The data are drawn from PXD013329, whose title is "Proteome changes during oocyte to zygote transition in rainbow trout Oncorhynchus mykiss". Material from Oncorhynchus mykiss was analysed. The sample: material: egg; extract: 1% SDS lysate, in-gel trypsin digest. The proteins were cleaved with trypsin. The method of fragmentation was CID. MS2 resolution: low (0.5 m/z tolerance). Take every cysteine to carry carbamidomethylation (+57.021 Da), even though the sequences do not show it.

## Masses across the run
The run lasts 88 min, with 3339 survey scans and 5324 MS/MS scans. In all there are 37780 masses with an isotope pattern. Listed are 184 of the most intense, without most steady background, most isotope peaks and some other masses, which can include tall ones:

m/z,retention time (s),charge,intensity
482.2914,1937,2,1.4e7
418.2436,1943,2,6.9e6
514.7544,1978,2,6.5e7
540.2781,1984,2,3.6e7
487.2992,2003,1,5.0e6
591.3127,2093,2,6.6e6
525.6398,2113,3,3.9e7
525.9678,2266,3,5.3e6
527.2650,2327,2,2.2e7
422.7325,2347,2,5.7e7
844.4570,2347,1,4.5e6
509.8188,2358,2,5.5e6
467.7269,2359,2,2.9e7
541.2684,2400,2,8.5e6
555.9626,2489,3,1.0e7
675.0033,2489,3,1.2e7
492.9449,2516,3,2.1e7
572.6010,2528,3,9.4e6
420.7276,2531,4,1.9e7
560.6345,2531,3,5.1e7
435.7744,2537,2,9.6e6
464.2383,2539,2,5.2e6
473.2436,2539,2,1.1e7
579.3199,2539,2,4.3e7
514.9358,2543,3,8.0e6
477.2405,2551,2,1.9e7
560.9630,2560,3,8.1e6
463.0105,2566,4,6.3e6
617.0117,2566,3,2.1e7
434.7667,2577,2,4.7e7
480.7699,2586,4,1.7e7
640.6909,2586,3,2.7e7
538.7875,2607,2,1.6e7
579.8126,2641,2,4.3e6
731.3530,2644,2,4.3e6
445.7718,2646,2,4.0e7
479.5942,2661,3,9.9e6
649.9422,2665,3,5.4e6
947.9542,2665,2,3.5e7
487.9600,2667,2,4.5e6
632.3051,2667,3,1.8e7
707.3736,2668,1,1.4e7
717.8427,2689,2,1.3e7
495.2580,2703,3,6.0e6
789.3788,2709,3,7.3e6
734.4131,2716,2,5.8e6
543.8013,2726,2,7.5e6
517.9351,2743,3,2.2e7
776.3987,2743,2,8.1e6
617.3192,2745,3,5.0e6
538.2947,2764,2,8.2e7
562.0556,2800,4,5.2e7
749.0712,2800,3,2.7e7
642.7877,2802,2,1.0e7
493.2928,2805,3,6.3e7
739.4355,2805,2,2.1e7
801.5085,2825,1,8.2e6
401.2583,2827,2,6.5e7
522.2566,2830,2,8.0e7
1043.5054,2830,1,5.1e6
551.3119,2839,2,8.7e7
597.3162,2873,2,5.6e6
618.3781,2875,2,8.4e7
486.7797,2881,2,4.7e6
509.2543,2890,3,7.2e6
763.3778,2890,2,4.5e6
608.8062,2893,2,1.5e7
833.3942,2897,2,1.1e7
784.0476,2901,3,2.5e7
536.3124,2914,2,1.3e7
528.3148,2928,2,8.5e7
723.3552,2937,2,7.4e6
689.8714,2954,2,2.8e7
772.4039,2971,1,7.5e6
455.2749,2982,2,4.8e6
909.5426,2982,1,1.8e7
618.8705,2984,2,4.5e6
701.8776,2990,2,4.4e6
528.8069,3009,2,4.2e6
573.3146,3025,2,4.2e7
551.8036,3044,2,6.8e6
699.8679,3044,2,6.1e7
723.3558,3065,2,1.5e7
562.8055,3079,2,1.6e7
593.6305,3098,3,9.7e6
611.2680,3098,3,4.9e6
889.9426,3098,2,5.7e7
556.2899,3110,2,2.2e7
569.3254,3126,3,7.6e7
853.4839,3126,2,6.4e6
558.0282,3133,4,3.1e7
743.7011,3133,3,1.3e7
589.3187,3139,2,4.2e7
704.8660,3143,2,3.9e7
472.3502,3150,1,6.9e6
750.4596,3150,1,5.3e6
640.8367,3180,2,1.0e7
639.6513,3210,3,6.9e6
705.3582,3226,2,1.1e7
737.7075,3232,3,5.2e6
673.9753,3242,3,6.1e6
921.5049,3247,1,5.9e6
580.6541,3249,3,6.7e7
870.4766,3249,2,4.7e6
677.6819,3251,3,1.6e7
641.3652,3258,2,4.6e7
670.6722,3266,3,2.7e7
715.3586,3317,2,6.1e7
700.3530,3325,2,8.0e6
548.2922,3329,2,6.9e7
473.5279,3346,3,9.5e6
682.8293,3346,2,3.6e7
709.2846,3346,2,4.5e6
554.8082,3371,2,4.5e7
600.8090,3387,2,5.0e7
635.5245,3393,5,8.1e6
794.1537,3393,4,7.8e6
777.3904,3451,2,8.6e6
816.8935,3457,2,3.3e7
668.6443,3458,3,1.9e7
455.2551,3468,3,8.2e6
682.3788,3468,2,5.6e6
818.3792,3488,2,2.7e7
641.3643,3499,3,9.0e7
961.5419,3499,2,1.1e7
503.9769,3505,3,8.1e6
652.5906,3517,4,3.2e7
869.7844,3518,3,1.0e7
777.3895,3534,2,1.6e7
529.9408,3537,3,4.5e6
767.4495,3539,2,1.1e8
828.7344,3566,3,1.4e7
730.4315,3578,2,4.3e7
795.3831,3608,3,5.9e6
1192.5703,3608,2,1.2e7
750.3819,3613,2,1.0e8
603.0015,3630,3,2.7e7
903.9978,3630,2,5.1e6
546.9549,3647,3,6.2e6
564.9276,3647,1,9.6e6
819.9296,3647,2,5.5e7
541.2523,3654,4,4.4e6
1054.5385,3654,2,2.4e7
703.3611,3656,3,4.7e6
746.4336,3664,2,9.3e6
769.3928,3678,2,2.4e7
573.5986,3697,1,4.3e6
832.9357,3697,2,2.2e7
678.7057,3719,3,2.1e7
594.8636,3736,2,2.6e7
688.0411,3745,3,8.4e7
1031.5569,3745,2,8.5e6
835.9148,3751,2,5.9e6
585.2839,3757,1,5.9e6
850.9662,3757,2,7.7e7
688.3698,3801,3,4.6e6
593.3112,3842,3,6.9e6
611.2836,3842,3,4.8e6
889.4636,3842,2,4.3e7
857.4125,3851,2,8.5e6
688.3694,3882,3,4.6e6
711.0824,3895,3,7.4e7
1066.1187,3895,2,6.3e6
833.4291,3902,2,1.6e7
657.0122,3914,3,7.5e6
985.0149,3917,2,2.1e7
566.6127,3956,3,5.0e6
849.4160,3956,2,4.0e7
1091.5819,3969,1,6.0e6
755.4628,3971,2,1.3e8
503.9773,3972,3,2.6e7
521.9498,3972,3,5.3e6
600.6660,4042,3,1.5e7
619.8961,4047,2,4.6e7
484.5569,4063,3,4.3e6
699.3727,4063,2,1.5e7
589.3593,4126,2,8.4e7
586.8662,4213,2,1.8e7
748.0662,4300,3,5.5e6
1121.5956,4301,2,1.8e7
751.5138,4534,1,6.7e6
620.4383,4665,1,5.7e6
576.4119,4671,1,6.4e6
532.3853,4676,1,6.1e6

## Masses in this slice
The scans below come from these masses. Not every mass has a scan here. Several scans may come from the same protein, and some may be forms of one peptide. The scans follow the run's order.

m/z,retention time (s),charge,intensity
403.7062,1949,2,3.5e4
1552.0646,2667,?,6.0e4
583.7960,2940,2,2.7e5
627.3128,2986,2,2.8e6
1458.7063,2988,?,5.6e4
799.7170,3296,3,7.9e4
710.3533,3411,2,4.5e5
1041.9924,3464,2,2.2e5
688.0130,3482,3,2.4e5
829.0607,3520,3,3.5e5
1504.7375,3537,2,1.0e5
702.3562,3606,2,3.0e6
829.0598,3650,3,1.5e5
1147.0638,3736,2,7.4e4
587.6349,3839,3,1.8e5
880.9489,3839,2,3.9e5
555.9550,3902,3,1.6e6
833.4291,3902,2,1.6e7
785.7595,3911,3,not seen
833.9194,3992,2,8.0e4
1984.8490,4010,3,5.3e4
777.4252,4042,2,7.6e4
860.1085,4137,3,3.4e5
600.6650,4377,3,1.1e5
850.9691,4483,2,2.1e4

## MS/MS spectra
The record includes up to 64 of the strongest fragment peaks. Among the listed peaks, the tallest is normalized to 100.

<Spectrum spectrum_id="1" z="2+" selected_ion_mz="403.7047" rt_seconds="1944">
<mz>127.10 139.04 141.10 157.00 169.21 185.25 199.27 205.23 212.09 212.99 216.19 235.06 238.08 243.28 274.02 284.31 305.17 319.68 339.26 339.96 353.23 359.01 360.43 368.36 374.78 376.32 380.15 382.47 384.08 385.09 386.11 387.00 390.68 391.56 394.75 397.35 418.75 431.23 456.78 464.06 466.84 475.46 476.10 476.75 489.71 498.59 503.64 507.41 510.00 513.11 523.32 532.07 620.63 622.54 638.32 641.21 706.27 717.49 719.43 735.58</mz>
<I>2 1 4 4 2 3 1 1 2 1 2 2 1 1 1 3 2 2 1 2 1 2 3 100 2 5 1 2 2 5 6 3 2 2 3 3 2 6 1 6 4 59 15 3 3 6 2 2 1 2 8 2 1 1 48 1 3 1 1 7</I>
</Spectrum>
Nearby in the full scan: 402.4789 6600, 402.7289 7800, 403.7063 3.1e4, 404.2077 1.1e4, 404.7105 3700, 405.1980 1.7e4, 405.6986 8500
Peptide: APDFAASK, probable, 95%
Protein: Vitellogenin (vtg1, Q92093)
Fragment assignments: 305.17 y3, 376.32 y4, 523.32 y5, 638.32 y6, 368.36 y7^2+, 169.21 b2, 284.31 b3, 431.23 b4, 141.10 a2

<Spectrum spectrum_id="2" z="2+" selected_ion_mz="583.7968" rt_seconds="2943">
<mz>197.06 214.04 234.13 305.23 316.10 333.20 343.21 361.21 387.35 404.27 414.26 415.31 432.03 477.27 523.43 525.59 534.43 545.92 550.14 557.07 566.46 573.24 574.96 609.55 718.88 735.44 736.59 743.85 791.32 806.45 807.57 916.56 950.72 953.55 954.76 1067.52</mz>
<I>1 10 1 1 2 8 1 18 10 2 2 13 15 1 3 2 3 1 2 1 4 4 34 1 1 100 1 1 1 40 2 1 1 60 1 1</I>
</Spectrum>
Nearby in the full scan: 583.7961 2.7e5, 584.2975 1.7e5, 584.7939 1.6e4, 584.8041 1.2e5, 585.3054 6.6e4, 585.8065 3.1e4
Peptide: VNFAPDFAASK, secure, 99%
Protein: Vitellogenin (vtg1, Q92093)
Fragment assignments: 234.13 y2, 305.23 y3, 523.43 y5, 735.44 y7, 806.45 y8, 953.55 y9, 534.43 y10^2+, 214.04 b2, 361.21 b3, 414.26 b4-H2O, 415.31 b4-NH3, 333.20 a3, 404.27 a4, 574.96 parent-H2O^2+, 736.59 y7 isotope, 807.57 y8 isotope

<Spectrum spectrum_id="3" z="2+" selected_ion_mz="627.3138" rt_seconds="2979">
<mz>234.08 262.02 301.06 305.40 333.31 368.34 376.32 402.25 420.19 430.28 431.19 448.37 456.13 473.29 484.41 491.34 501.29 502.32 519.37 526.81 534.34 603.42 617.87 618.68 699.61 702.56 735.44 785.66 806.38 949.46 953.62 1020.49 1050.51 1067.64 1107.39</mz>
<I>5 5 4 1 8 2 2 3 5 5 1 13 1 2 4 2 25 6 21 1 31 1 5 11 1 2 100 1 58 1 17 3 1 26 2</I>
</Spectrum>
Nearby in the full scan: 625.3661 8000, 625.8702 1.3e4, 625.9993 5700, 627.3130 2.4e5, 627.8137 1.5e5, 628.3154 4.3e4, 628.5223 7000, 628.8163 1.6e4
Relative to scan 2, this peptide measures about 87.03 Da heavier. Shared peaks include that scan's y2, y7, y8, y9 and y10^2+. Moved by the same mass: that scan's b2 to 301.06 (b3 here), b3 to 448.37 (b4 here).
Peptide: SVNFAPDFAASK, secure, 99%
Protein: Vitellogenin (vtg1, Q92093)
Fragment assignments: 234.08 y2, 376.32 y4, 735.44 y7, 806.38 y8, 953.62 y9, 1067.64 y10, 534.34 y10^2+, 301.06 b3, 448.37 b4, 519.37 b5, 1020.49 b10, 430.28 b4-H2O, 501.29 b5-H2O, 420.19 a4, 618.68 parent-H2O^2+

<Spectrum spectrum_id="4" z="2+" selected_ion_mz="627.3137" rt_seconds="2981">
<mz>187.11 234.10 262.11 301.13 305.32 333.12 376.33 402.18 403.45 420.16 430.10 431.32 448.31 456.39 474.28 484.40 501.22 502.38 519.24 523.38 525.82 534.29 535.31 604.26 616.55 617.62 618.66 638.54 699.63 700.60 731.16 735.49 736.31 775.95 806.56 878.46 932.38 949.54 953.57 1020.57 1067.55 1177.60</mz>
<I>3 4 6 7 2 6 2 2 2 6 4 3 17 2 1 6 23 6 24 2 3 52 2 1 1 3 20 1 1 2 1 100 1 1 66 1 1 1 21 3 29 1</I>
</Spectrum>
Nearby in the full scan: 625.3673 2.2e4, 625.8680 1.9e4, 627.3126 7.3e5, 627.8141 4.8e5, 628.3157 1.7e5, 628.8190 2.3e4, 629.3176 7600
Same precursor as scan 3 and at about the same time. Shared peaks include scan 3's b10, y2, y4, y7, y8, y9, y10 and y10^2+.
Peptide: SVNFAPDFAASK, secure, 99%
Protein: Vitellogenin (vtg1, Q92093)
Fragment assignments: 234.10 y2, 305.32 y3, 376.33 y4, 523.38 y5, 735.49 y7, 806.56 y8, 953.57 y9, 1067.55 y10, 534.29 y10^2+, 187.11 b2, 301.13 b3, 448.31 b4, 519.24 b5, 878.46 b8, 949.54 b9, 1020.57 b10, 501.22 b5-H2O, 618.66 parent-H2O^2+, 736.31 y7 isotope

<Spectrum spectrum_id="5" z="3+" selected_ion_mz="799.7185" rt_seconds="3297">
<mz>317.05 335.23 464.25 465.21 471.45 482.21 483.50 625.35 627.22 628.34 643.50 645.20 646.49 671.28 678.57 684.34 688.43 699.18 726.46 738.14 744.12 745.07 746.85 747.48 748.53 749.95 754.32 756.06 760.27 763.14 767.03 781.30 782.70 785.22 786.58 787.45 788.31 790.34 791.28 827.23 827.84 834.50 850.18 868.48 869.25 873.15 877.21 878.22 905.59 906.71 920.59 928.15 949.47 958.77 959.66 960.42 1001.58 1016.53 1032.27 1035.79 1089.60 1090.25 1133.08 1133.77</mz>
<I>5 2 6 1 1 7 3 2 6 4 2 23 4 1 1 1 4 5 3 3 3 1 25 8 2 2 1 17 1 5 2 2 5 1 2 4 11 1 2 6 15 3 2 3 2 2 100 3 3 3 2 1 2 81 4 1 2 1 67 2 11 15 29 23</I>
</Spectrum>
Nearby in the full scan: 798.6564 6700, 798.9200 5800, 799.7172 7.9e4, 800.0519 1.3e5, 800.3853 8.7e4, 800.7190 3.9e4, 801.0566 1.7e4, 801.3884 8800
Peptide: KGEGVSLYAPSHGLQEVYFDSN, secure, 99%
Protein: a variant or close relative of Vitellogenin (vtg1, Q92093)
Fragment assignments: 482.21 y4, 645.20 y5, 1001.58 y8, 746.85 y13^2+, 834.50 b8, 905.59 b9, 763.14 b15^2+, 827.84 b16^2+, 877.21 b17^2+, 958.77 b18^2+, 1032.27 b19^2+, 1133.08 b21^2+, 756.06 b21^3+, 317.05 y3-H2O, 464.25 y4-H2O, 627.22 y5-H2O, 1089.60 b11 or b20^2+, 465.21 y4-H2O isotope

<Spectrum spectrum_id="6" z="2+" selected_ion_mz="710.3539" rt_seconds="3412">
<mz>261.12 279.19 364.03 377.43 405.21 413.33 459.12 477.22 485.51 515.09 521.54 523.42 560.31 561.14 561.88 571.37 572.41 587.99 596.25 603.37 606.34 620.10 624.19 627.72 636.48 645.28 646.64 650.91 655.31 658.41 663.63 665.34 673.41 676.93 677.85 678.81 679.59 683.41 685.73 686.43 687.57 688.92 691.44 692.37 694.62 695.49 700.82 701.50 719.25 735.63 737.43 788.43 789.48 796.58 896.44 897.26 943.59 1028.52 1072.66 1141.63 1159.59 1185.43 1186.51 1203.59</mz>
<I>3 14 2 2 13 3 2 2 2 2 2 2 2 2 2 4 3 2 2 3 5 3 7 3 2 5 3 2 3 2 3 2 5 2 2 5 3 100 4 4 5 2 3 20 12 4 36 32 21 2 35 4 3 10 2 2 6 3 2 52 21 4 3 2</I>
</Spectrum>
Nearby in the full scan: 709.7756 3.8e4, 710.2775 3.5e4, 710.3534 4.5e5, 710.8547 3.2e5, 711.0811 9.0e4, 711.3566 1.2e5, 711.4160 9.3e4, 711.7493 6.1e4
Peptide: IM[Oxidation]SEFIPGHIPY, secure, 99%
Protein: a variant or close relative of Vitellogenin (vtg1, Q92093)
Fragment assignments: 279.19 y2, 683.41 y6, 796.58 y7, 943.59 y8, 1159.59 y10, 477.22 b4, 624.19 b5, 737.43 b6, 1028.52 b9, 1141.63 b10, 606.34 b5-H2O, 719.25 b6-H2O, 596.25 a5, 701.50 parent-H2O^2+

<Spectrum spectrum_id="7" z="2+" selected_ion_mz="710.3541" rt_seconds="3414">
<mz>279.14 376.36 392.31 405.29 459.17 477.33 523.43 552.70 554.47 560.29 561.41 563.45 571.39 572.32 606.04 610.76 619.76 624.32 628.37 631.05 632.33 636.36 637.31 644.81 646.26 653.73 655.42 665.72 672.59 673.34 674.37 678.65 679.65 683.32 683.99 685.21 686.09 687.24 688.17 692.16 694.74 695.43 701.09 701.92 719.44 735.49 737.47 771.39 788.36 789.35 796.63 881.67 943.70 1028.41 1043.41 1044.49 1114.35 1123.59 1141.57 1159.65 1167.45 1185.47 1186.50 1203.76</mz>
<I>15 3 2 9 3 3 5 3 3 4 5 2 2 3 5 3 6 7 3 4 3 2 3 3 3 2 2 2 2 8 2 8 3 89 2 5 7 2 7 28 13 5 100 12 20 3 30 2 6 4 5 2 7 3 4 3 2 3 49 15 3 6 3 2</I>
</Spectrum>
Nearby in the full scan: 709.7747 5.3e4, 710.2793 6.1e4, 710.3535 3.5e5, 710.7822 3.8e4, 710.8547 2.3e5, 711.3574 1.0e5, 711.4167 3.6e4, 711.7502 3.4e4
The same precursor as scan 6 and at about the same time. Shared peaks include scan 6's b6, b9, b10, y2, y6, y7, y8 and y10.
Peptide: IM[Oxidation]SEFIPGHIPY, secure, 99%
Protein: a variant or close relative of Vitellogenin (vtg1, Q92093)
Fragment assignments: 279.14 y2, 392.31 y3, 683.32 y6, 796.63 y7, 943.70 y8, 1159.65 y10, 477.33 b4, 624.32 b5, 737.47 b6, 1028.41 b9, 1141.57 b10, 459.17 b4-H2O, 719.44 b6-H2O, 1123.59 b10-H2O, 701.09 parent-H2O^2+

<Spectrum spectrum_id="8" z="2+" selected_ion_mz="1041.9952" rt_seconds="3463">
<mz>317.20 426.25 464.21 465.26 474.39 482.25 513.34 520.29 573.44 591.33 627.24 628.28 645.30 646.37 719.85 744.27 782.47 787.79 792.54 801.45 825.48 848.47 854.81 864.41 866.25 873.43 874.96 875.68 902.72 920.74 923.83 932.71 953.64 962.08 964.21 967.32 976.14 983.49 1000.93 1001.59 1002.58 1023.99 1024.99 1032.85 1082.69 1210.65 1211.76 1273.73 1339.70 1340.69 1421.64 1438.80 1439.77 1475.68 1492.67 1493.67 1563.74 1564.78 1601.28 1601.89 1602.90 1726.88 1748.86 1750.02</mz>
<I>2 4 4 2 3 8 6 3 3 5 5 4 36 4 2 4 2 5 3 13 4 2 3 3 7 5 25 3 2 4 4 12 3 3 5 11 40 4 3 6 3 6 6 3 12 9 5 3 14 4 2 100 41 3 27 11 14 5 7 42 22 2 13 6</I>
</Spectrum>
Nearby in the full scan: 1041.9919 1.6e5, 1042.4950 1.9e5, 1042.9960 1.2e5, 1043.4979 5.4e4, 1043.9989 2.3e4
Against scan 5, the neutral mass is about 314.16 Da lighter. Recurring here: scan 5's y4, y5 and y8. Shifted by that mass, divided by the ion's charge: scan 5's b8 to 520.29 (b5 here), b9 to 591.33 (b6 here), b18^2+ to 801.45 (b15^2+ here), b19^2+ to 874.96 (b16^2+ here), b21^2+ to 976.14 (b18^2+ here).
Peptide: GVSLYAPSHGLQEVYFDSN, secure, 99%
Protein: a variant or close relative of Vitellogenin (vtg1, Q92093)
Fragment assignments: 482.25 y4, 645.30 y5, 744.27 y6, 873.43 y7, 1001.59 y8, 1492.67 y13, 1563.74 y14, 782.47 y14^2+, 1726.88 y15, 964.21 y17^2+, 520.29 b5, 591.33 b6, 1082.69 b11, 1210.65 b12, 1339.70 b13, 1438.80 b14, 1601.89 b15, 801.45 b15^2+, 1748.86 b16, 874.96 b16^2+, 932.71 b17^2+, 976.14 b18^2+, 317.20 y3-H2O, 464.21 y4-H2O, 627.24 y5-H2O, 983.49 y8-H2O, 1475.68 y13-NH3, 573.44 b6-H2O, 646.37 y5 isotope, 1002.58 y8 isotope, 1211.76 b12 isotope, 1340.69 b13 isotope, 1439.77 b14 isotope, 1493.67 y13 isotope, 1564.78 y14 isotope, 1602.90 b15 isotope, 1750.02 b16 isotope

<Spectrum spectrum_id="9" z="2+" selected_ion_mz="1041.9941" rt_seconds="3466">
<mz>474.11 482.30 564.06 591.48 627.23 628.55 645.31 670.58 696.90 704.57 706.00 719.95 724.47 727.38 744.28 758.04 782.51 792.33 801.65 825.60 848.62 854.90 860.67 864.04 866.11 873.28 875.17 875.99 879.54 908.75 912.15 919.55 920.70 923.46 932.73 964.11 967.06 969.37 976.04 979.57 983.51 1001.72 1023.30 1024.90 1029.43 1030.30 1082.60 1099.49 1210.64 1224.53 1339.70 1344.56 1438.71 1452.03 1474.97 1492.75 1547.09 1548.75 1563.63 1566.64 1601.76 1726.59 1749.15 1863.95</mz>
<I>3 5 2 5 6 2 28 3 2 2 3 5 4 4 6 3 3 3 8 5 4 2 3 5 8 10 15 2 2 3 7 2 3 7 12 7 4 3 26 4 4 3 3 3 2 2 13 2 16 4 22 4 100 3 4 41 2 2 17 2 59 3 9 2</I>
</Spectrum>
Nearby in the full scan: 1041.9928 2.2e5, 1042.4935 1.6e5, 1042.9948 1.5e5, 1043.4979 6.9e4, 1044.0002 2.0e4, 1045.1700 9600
Same precursor as scan 8 and at about the same time. The peaks in common include scan 8's y4, y5, y6, y7, y13, y14, y14^2+ and y17^2+.
Peptide: GVSLYAPSHGLQEVYFDSN, secure, 99%
Protein: a variant or close relative of Vitellogenin (vtg1, Q92093)
Fragment assignments: 482.30 y4, 645.31 y5, 744.28 y6, 873.28 y7, 1492.75 y13, 1563.63 y14, 782.51 y14^2+, 864.04 y15^2+, 920.70 y16^2+, 964.11 y17^2+, 591.48 b6, 969.37 b10, 1082.60 b11, 1210.64 b12, 1339.70 b13, 1438.71 b14, 1601.76 b15, 1749.15 b16, 875.17 b16^2+, 1863.95 b17, 932.73 b17^2+, 976.04 b18^2+, 627.23 y5-H2O, 727.38 y6-NH3, 983.51 y8-H2O

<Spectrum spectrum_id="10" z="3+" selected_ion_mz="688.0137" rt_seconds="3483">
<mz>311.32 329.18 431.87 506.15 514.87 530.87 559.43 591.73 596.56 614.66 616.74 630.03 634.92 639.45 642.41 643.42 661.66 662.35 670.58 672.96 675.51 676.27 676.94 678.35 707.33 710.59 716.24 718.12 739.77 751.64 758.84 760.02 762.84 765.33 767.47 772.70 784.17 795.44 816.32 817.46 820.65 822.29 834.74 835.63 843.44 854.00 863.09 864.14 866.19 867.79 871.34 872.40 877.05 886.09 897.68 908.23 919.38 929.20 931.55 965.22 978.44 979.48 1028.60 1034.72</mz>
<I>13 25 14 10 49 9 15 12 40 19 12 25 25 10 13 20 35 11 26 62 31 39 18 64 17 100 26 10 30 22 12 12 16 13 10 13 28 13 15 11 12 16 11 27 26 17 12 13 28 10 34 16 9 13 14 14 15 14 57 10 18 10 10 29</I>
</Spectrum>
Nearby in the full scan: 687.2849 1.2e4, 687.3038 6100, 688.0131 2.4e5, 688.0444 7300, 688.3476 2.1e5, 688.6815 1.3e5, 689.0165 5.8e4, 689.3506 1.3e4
Peptide: ISDIDVDLYPEDNDVIVK, uncertain, 60%
Protein: a variant or close relative of Vitellogenin (vtg1, Q92093), if the peptide is right
Fragment assignments: 931.55 y8, 1028.60 y9, 514.87 y9^2+, 596.56 y10^2+, 710.59 y12^2+, 760.02 y13^2+, 643.42 b6, 871.34 b8, 1034.72 b9, 872.40 b8 isotope

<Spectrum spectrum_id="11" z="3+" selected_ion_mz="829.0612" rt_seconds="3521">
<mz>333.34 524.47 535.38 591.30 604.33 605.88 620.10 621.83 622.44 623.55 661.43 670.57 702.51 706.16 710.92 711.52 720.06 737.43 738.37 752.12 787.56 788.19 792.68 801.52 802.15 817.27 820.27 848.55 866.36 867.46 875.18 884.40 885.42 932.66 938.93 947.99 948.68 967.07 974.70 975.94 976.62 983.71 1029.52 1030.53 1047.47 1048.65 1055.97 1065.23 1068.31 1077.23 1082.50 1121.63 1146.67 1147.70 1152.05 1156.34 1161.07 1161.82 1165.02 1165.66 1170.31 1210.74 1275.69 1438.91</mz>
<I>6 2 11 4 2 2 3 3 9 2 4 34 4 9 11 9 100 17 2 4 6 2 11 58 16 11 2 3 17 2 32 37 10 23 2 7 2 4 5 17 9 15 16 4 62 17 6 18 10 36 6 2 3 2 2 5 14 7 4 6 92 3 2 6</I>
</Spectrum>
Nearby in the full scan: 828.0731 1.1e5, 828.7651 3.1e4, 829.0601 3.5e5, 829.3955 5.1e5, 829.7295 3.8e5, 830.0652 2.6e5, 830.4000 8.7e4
Relative to scan 8, the neutral mass is about 402.19 Da heavier. The peaks in common include that scan's b6, b11, b12, b14, b15^2+, b16^2+, b17^2+ and b18^2+. Moved by the same mass, divided by the ion's charge: that scan's y4 to 884.40 (y7 here), y5 to 1047.47 (y8 here), y6 to 1146.67 (y9 here), y7 to 1275.69 (y10 here), y14^2+ to 983.71 (y17^2+ here).
Peptide: GVSLYAPSHGLQEVYFDSN[Deamidated]SWK, probable, 95%
Protein: a variant or close relative of Vitellogenin (vtg1, Q92093)
Fragment assignments: 333.34 y2, 535.38 y4, 622.44 y5, 737.43 y6, 884.40 y7, 1047.47 y8, 524.47 y8^2+, 1146.67 y9, 1275.69 y10, 702.51 y11^2+, 787.56 y13^2+, 947.99 y16^2+, 983.71 y17^2+, 1065.23 y18^2+, 1121.63 y19^2+, 1165.02 y20^2+, 591.30 b6, 1082.50 b11, 1210.74 b12, 605.88 b12^2+, 670.57 b13^2+, 1438.91 b14, 720.06 b14^2+, 801.52 b15^2+, 875.18 b16^2+, 932.66 b17^2+, 975.94 b18^2+, 1077.23 b20^2+, 1170.31 b21^2+, 604.33 y5-H2O, 1029.52 y8-H2O, 661.43 b13-H2O^2+, 792.68 b15-H2O^2+, 967.07 b18-H2O^2+, 1068.31 b20-H2O^2+, 1161.07 b21-H2O^2+, 866.36 y7-H2O or b16-H2O^2+, 623.55 y5 isotope, 738.37 y6 isotope, 885.42 y7 isotope, 1048.65 y8 isotope, 1147.70 y9 isotope

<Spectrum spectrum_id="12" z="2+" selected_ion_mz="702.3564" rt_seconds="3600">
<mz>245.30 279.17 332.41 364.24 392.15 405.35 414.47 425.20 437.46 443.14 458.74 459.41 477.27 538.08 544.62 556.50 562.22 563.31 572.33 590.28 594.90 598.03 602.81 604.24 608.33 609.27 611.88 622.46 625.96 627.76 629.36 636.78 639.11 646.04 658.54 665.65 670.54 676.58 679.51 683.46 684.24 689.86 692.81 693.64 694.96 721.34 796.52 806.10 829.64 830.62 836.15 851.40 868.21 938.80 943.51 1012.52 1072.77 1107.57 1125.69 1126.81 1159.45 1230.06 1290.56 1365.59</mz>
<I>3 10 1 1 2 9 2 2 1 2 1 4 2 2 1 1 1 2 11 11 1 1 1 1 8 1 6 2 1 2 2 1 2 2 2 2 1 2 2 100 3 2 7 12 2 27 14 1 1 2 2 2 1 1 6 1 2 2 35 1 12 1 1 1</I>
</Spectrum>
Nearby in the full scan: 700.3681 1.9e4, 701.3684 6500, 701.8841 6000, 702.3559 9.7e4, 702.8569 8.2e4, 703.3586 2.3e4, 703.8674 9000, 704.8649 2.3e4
Against scan 6, this peptide measures about 15.99 Da lighter. Recurring here: scan 6's y2, y6, y7, y8 and y10. Shifted by that mass: scan 6's b5 to 608.33, b6 to 721.34, b10 to 1125.69.
Peptide: IMSEFIPGHIPY, secure, 99%
Protein: a variant or close relative of Vitellogenin (vtg1, Q92093)
Fragment assignments: 279.17 y2, 392.15 y3, 683.46 y6, 796.52 y7, 943.51 y8, 1072.77 y9, 1159.45 y10, 245.30 b2, 608.33 b5, 721.34 b6, 1125.69 b10, 611.88 b11^2+, 443.14 b4-H2O, 590.28 b5-H2O, 693.64 parent-H2O^2+, 609.27 b5 isotope, 1126.81 b10 isotope

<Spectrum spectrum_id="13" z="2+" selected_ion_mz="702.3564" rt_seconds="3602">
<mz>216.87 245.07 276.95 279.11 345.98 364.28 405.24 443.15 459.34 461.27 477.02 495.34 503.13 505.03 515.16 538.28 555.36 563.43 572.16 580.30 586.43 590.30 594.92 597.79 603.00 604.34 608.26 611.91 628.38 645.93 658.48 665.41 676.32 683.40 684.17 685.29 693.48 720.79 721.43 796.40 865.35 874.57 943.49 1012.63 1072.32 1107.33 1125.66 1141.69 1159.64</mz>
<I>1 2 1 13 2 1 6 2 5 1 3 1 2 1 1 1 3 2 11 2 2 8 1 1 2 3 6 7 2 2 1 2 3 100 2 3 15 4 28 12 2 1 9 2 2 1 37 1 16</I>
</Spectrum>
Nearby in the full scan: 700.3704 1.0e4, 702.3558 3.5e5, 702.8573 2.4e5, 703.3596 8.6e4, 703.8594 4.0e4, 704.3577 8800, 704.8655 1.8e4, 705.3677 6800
Same precursor as scan 12 and at about the same time. Shared peaks include that scan's b6, b10, b11^2+, y2, y6, y7, y8 and y10.
Peptide: IMSEFIPGHIPY, secure, 99%
Protein: a variant or close relative of Vitellogenin (vtg1, Q92093)
Fragment assignments: 279.11 y2, 683.40 y6, 796.40 y7, 943.49 y8, 1159.64 y10, 461.27 b4, 608.26 b5, 721.43 b6, 1012.63 b9, 1125.66 b10, 563.43 b10^2+, 611.91 b11^2+, 665.41 y6-H2O, 443.15 b4-H2O, 590.30 b5-H2O, 693.48 parent-H2O^2+

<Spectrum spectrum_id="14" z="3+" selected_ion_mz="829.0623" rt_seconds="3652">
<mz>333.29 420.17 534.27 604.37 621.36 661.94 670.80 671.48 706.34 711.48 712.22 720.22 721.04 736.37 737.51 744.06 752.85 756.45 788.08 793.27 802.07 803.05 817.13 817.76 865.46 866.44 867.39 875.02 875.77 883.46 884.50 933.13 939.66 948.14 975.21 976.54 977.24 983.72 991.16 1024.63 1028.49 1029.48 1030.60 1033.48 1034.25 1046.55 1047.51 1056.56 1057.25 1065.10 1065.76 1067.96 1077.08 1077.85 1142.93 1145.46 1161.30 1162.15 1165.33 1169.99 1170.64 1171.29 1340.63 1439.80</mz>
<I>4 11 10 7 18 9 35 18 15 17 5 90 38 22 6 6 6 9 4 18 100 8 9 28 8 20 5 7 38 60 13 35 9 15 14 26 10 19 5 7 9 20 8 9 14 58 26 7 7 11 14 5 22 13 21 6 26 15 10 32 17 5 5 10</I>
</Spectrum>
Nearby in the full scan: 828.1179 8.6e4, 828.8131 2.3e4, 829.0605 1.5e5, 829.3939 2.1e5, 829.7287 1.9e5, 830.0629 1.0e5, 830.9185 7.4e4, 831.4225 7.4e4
The same precursor as scan 11, but 2 min later. A modification may sit on another residue here, which would move the fragments between the two sites. Recurring here: scan 11's b17^2+, b20^2+, b21^2+, y2, y16^2+, y17^2+, y18^2+ and y20^2+.
Peptide: GVSLYAPSHGLQ[Deamidated]EVYFDSNSWK, probable, 90%
Protein: a variant or close relative of Vitellogenin (vtg1, Q92093)
Fragment assignments: 333.29 y2, 420.17 y3, 534.27 y4, 621.36 y5, 736.37 y6, 883.46 y7, 1046.55 y8, 1145.46 y9, 948.14 y16^2+, 983.72 y17^2+, 1065.10 y18^2+, 1165.33 y20^2+, 1340.63 b13, 670.80 b13^2+, 1439.80 b14, 720.22 b14^2+, 802.07 b15^2+, 875.77 b16^2+, 933.13 b17^2+, 976.54 b18^2+, 1033.48 b19^2+, 1077.08 b20^2+, 1169.99 b21^2+, 604.37 y5-NH3, 865.46 y7-H2O, 1028.49 y8-H2O, 1029.48 y8-NH3, 661.94 b13-H2O^2+, 711.48 b14-H2O^2+, 1024.63 b19-H2O^2+, 1067.96 b20-H2O^2+, 1161.30 b21-H2O^2+, 866.44 y7-NH3 or b16-H2O^2+, 737.51 y6 isotope, 884.50 y7 isotope, 1030.60 y8-NH3 isotope, 1047.51 y8 isotope

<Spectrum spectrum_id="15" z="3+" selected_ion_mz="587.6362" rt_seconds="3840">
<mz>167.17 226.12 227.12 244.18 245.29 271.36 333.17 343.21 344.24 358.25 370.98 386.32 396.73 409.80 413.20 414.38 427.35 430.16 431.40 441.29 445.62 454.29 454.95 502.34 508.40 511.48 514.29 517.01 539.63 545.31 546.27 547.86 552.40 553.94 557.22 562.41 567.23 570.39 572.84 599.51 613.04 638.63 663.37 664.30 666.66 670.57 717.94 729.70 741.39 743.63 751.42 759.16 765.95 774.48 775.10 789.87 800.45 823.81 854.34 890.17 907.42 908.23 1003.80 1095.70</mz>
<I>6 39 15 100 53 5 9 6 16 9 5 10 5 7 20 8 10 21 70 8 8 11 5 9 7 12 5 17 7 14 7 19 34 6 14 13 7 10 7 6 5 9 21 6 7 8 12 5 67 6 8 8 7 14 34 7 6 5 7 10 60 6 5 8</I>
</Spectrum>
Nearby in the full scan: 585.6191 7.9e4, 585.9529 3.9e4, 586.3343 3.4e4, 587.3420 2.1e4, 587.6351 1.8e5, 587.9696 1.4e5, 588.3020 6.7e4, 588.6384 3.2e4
Peptide: LQIIMAALDENDTWK, secure, 99%
Protein: a variant or close relative of Vitellogenin (vtg1, Q92093)
Fragment assignments: 333.17 y2, 167.17 y2^2+, 663.37 y5, 396.73 y6^2+, 907.42 y7, 454.29 y7^2+, 599.51 b5, 670.57 b6, 741.39 b7, 774.48 y6-H2O, 572.84 y10-H2O^2+, 751.42 y13-H2O^2+, 664.30 y5 isotope, 908.23 y7 isotope

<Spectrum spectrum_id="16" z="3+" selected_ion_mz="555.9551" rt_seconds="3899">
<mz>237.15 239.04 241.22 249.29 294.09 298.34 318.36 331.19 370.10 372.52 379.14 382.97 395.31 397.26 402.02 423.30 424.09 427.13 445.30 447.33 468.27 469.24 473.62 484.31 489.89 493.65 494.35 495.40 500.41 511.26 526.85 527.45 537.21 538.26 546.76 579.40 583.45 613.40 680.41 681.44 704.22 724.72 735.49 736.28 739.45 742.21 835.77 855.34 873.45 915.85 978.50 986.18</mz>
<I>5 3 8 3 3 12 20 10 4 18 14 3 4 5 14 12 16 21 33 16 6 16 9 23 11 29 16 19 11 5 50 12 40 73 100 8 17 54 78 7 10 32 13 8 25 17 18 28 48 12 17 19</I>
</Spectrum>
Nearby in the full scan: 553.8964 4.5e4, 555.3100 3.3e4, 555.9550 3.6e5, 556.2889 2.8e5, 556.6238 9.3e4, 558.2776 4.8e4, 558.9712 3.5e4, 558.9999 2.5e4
Peptide: VASSETINAIWAEFK, secure, 99%
Protein: a variant or close relative of Vitellogenin (vtg1, Q92093)
Fragment assignments: 294.09 y2, 423.30 y3, 494.35 y4, 680.41 y5, 397.26 y6^2+, 978.50 y8, 489.89 y8^2+, 546.76 y9^2+, 402.02 b8^2+, 873.45 b9, 493.65 b10^2+, 613.40 b12-H2O^2+, 681.44 y5 isotope

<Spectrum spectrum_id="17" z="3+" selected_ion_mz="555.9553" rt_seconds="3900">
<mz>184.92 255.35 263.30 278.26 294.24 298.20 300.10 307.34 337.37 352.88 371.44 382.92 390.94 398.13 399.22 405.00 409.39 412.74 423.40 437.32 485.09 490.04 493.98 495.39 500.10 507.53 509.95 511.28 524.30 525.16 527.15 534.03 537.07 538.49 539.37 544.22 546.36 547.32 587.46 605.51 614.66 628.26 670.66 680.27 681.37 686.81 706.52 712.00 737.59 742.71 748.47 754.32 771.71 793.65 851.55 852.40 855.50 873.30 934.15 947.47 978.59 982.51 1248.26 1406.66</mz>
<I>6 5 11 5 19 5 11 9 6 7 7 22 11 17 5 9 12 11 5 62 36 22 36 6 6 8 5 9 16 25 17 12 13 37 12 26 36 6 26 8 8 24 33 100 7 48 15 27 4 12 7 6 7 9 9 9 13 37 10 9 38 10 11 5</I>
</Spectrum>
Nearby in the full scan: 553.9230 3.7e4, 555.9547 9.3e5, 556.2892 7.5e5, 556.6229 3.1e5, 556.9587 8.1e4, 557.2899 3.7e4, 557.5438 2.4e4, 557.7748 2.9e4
The same precursor as scan 16 and at about the same time. Shared peaks include scan 16's b9, y2, y5, y8, y8^2+ and y9^2+.
Peptide: VASSETINAIWAEFK, secure, 99%
Protein: a variant or close relative of Vitellogenin (vtg1, Q92093)
Fragment assignments: 294.24 y2, 680.27 y5, 978.59 y8, 490.04 y8^2+, 546.36 y9^2+, 748.47 y13^2+, 873.30 b9, 437.32 b9^2+, 686.81 b13^2+, 485.09 b10-H2O^2+, 493.98 b10^2+ or y4, 681.37 y5 isotope

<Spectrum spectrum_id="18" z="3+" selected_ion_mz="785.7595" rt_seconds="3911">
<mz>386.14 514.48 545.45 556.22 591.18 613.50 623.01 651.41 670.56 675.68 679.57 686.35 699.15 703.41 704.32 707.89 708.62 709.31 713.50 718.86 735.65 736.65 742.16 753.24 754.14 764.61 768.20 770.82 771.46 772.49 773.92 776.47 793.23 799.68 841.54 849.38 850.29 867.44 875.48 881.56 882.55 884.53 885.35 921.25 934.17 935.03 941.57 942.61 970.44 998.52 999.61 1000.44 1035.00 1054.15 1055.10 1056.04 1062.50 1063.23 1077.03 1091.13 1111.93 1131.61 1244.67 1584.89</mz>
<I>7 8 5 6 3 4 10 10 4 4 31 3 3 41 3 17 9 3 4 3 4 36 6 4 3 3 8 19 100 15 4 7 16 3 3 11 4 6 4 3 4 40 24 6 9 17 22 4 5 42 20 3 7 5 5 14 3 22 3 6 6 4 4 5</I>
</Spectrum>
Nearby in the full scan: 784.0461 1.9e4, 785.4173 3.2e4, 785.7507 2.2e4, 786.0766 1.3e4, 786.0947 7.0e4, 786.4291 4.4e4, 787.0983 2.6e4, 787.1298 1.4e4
Peptide: TYVYKYEALLLGGLPEEGLAR, secure, 99%
Protein: Vitellogenin (vtg1, Q92093)
Fragment assignments: 545.45 y5, 771.46 y7, 884.53 y8, 941.57 y9, 998.52 y10, 1131.61 b9, 1244.67 b10, 623.01 b10^2+, 679.57 b11^2+, 707.89 b12^2+, 736.65 b13^2+, 1584.89 b14, 793.23 b14^2+, 841.54 b15^2+, 1056.04 b19^2+, 1091.13 b20^2+, 867.44 y8-NH3, 772.49 y7 isotope, 885.35 y8 isotope, 942.61 y9 isotope, 999.61 y10 isotope

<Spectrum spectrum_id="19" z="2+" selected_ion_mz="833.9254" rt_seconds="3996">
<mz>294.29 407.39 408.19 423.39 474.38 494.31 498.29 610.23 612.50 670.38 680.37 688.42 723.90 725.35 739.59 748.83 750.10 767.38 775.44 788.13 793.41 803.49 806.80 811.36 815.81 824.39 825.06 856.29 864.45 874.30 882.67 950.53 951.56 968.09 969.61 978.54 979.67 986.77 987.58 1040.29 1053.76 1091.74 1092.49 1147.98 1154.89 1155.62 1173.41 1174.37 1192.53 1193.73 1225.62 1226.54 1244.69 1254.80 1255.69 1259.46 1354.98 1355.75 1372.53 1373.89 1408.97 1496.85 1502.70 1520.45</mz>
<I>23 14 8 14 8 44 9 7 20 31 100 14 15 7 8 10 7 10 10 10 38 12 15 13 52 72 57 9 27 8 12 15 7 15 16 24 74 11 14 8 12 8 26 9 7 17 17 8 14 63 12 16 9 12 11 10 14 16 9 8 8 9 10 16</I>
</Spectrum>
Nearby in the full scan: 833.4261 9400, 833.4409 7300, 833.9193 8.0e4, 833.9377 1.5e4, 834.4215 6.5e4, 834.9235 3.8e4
Relative to scan 17, this peptide measures about 0.99 Da heavier. Recurring here: that scan's y2, y5 and y13^2+.
Peptide: VASSETIN[Deamidated]AIWAEFK, secure, 99%
Protein: a variant or close relative of Vitellogenin (vtg1, Q92093)
Fragment assignments: 294.29 y2, 423.39 y3, 494.31 y4, 680.37 y5, 793.41 y6, 864.45 y7, 979.67 y8, 1092.49 y9, 1193.73 y10, 1496.85 y13, 748.83 y13^2+, 474.38 b5, 688.42 b7, 803.49 b8, 874.30 b9, 987.58 b10, 1173.41 b11, 1244.69 b12, 1373.89 b13, 670.38 b7-H2O, 856.29 b9-H2O, 969.61 b10-H2O, 1155.62 b11-H2O, 1226.54 b12-H2O, 1355.75 b13-H2O, 1502.70 b14-H2O, 825.06 parent-H2O^2+, 1174.37 b11 isotope

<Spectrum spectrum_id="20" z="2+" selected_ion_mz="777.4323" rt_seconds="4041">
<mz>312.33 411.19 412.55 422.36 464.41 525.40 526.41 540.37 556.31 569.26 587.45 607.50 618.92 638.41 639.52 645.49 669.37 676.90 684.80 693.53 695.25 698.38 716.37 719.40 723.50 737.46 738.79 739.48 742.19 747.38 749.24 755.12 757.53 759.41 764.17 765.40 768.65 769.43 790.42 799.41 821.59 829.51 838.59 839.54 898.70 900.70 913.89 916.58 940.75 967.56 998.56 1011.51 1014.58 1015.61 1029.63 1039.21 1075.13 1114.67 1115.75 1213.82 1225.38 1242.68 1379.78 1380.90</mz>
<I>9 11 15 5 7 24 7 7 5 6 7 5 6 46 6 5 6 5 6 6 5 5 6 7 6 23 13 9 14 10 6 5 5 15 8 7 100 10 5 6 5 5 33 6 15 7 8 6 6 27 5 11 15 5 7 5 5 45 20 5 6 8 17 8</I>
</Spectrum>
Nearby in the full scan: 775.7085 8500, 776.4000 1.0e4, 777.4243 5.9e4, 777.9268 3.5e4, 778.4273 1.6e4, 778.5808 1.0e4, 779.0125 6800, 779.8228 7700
Peptide: APTAVFETVLNVHR, probable, 90%
Protein: a variant or close relative of Vitellogenin (vtg1, Q92093)
Fragment assignments: 312.33 y2, 411.19 y3, 525.40 y4, 638.41 y5, 737.46 y6, 838.59 y7, 967.56 y8, 1114.67 y9, 1213.82 y10, 607.50 y10^2+, 693.53 y12^2+, 742.19 y13^2+, 587.45 b6, 716.37 b7, 916.58 b9, 1029.63 b10, 1242.68 b12, 1379.78 b13, 719.40 y6-H2O, 821.59 y7-NH3, 422.36 b5-H2O, 569.26 b6-H2O, 698.38 b7-H2O, 799.41 b8-H2O, 1011.51 b10-H2O, 768.65 parent-H2O^2+, 526.41 y4 isotope, 639.52 y5 isotope, 839.54 y7 isotope, 1115.75 y9 isotope, 1380.90 b13 isotope

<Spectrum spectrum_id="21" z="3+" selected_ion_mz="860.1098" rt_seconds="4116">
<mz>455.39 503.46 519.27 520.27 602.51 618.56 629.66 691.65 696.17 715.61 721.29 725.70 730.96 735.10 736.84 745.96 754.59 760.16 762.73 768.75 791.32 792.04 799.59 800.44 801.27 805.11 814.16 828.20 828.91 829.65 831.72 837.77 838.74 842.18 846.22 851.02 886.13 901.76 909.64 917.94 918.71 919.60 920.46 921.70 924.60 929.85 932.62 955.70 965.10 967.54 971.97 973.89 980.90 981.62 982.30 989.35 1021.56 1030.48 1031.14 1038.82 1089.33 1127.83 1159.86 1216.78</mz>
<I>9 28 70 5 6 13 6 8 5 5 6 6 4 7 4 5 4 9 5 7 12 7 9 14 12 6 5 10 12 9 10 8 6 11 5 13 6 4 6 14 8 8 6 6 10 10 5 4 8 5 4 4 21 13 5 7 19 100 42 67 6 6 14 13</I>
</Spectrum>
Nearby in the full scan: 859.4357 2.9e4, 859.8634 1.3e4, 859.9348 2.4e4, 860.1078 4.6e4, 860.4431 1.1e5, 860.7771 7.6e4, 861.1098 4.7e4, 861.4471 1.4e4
Peptide: IMSEFIPGHIPYYLADLVPM[Oxidation]QK, favoured, 65%
Protein: a variant or close relative of Vitellogenin (vtg1, Q92093), if the peptide is right
Fragment assignments: 519.27 y4, 618.56 y5, 929.85 y16^2+, 831.72 b14^2+, 924.60 b16^2+, 980.90 b17^2+, 1216.78 b21^2+, 800.44 b7-H2O, 1021.56 b18-H2O^2+, 1030.48 y9 or b18^2+, 520.27 y4 isotope

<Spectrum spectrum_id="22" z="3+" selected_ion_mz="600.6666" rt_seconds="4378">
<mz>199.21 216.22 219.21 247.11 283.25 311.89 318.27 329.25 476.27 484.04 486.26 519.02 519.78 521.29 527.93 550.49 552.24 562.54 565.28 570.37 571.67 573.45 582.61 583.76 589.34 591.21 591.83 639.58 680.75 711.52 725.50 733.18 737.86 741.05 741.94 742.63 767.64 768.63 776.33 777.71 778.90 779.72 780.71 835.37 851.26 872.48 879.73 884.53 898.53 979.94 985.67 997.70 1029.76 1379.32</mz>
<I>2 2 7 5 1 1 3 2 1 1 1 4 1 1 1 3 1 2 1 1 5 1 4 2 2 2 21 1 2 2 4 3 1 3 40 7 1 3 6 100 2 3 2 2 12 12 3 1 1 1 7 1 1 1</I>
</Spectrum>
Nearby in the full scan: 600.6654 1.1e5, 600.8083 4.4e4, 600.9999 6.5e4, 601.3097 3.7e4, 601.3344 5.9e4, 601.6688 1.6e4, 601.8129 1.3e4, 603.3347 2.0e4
Peptide: VFAPTAVFETVLNVHR, probable, 85%
Protein: a variant or close relative of Vitellogenin (vtg1, Q92093)
Fragment assignments: 741.94 y13^2+, 777.71 y14^2+, 851.26 y15^2+, 247.11 b2, 318.27 b3, 768.63 y14-H2O^2+, 219.21 a2

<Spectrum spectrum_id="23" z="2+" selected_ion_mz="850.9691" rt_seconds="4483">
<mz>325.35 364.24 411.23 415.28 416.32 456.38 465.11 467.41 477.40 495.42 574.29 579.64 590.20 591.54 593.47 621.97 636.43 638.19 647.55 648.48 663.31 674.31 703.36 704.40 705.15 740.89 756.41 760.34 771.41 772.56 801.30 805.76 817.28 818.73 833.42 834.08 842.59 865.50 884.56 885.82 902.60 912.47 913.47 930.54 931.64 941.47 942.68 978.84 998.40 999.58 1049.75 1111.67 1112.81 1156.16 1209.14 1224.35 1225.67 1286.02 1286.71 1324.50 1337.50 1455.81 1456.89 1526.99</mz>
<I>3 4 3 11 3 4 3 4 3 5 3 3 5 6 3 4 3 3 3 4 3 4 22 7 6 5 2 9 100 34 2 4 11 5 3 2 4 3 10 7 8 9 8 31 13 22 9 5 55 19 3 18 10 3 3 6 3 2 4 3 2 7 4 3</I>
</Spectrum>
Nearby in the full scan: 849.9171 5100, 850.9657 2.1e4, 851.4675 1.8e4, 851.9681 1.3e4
Against scan 18, the neutral mass is about 654.33 Da lighter. The peaks in common include that scan's y7, y8, y9 and y10. Moved by the same mass: that scan's b9 to 477.40 (b4 here), b10 to 590.20 (b5 here), b14 to 930.54 (b9 here).
Peptide: YEALLLGGLPEEGLAR, secure, 99%
Protein: Vitellogenin (vtg1, Q92093)
Fragment assignments: 674.31 y6, 771.41 y7, 884.56 y8, 941.47 y9, 998.40 y10, 1111.67 y11, 364.24 b3, 477.40 b4, 590.20 b5, 703.36 b6, 760.34 b7, 817.28 b8, 930.54 b9, 1455.81 b14, 912.47 b9-H2O, 1324.50 b13-H2O, 902.60 a9, 704.40 b6 isotope, 772.56 y7 isotope, 931.64 b9 isotope, 999.58 y10 isotope, 1112.81 y11 isotope, 1456.89 b14 isotope

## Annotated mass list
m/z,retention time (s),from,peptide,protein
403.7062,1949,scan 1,APDFAASK,vtg1
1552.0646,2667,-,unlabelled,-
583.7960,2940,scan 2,VNFAPDFAASK,vtg1
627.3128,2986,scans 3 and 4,SVNFAPDFAASK,vtg1
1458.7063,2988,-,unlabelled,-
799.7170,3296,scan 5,KGEGVSLYAPSHGLQEVYFDSN,a variant or close relative of vtg1
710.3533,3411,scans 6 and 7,IM[Oxidation]SEFIPGHIPY,a variant or close relative of vtg1
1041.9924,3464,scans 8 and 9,GVSLYAPSHGLQEVYFDSN,a variant or close relative of vtg1
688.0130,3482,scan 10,ISDIDVDLYPEDNDVIVK (uncertain),"a variant or close relative of vtg1, if the peptide is right"
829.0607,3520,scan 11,GVSLYAPSHGLQEVYFDSN[Deamidated]SWK,a variant or close relative of vtg1
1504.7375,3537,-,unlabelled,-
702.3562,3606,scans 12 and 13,IMSEFIPGHIPY,a variant or close relative of vtg1
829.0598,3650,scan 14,GVSLYAPSHGLQ[Deamidated]EVYFDSNSWK,a variant or close relative of vtg1
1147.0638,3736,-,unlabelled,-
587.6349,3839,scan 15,LQIIMAALDENDTWK,a variant or close relative of vtg1
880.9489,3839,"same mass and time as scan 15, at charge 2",LQIIMAALDENDTWK,a variant or close relative of vtg1
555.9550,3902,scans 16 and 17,VASSETINAIWAEFK,a variant or close relative of vtg1
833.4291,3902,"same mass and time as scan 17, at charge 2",VASSETINAIWAEFK,a variant or close relative of vtg1
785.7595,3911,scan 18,TYVYKYEALLLGGLPEEGLAR,vtg1
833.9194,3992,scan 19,VASSETIN[Deamidated]AIWAEFK,a variant or close relative of vtg1
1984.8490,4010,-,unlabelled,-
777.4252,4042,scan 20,APTAVFETVLNVHR,a variant or close relative of vtg1
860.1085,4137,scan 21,IMSEFIPGHIPYYLADLVPM[Oxidation]QK (uncertain),"a variant or close relative of vtg1, if the peptide is right"
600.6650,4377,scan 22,VFAPTAVFETVLNVHR,a variant or close relative of vtg1
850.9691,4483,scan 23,YEALLLGGLPEEGLAR,vtg1

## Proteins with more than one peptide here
- Scans 1, 2, 3, 4, 5, 6, 7, 8, 9, 11, 12, 13, 14, 15, 16, 17, 18, 19, 20, 22 and 23: 13 peptides of Vitellogenin (vtg1, Q92093) or of its close relatives. Scans 10 and 21 may belong here too.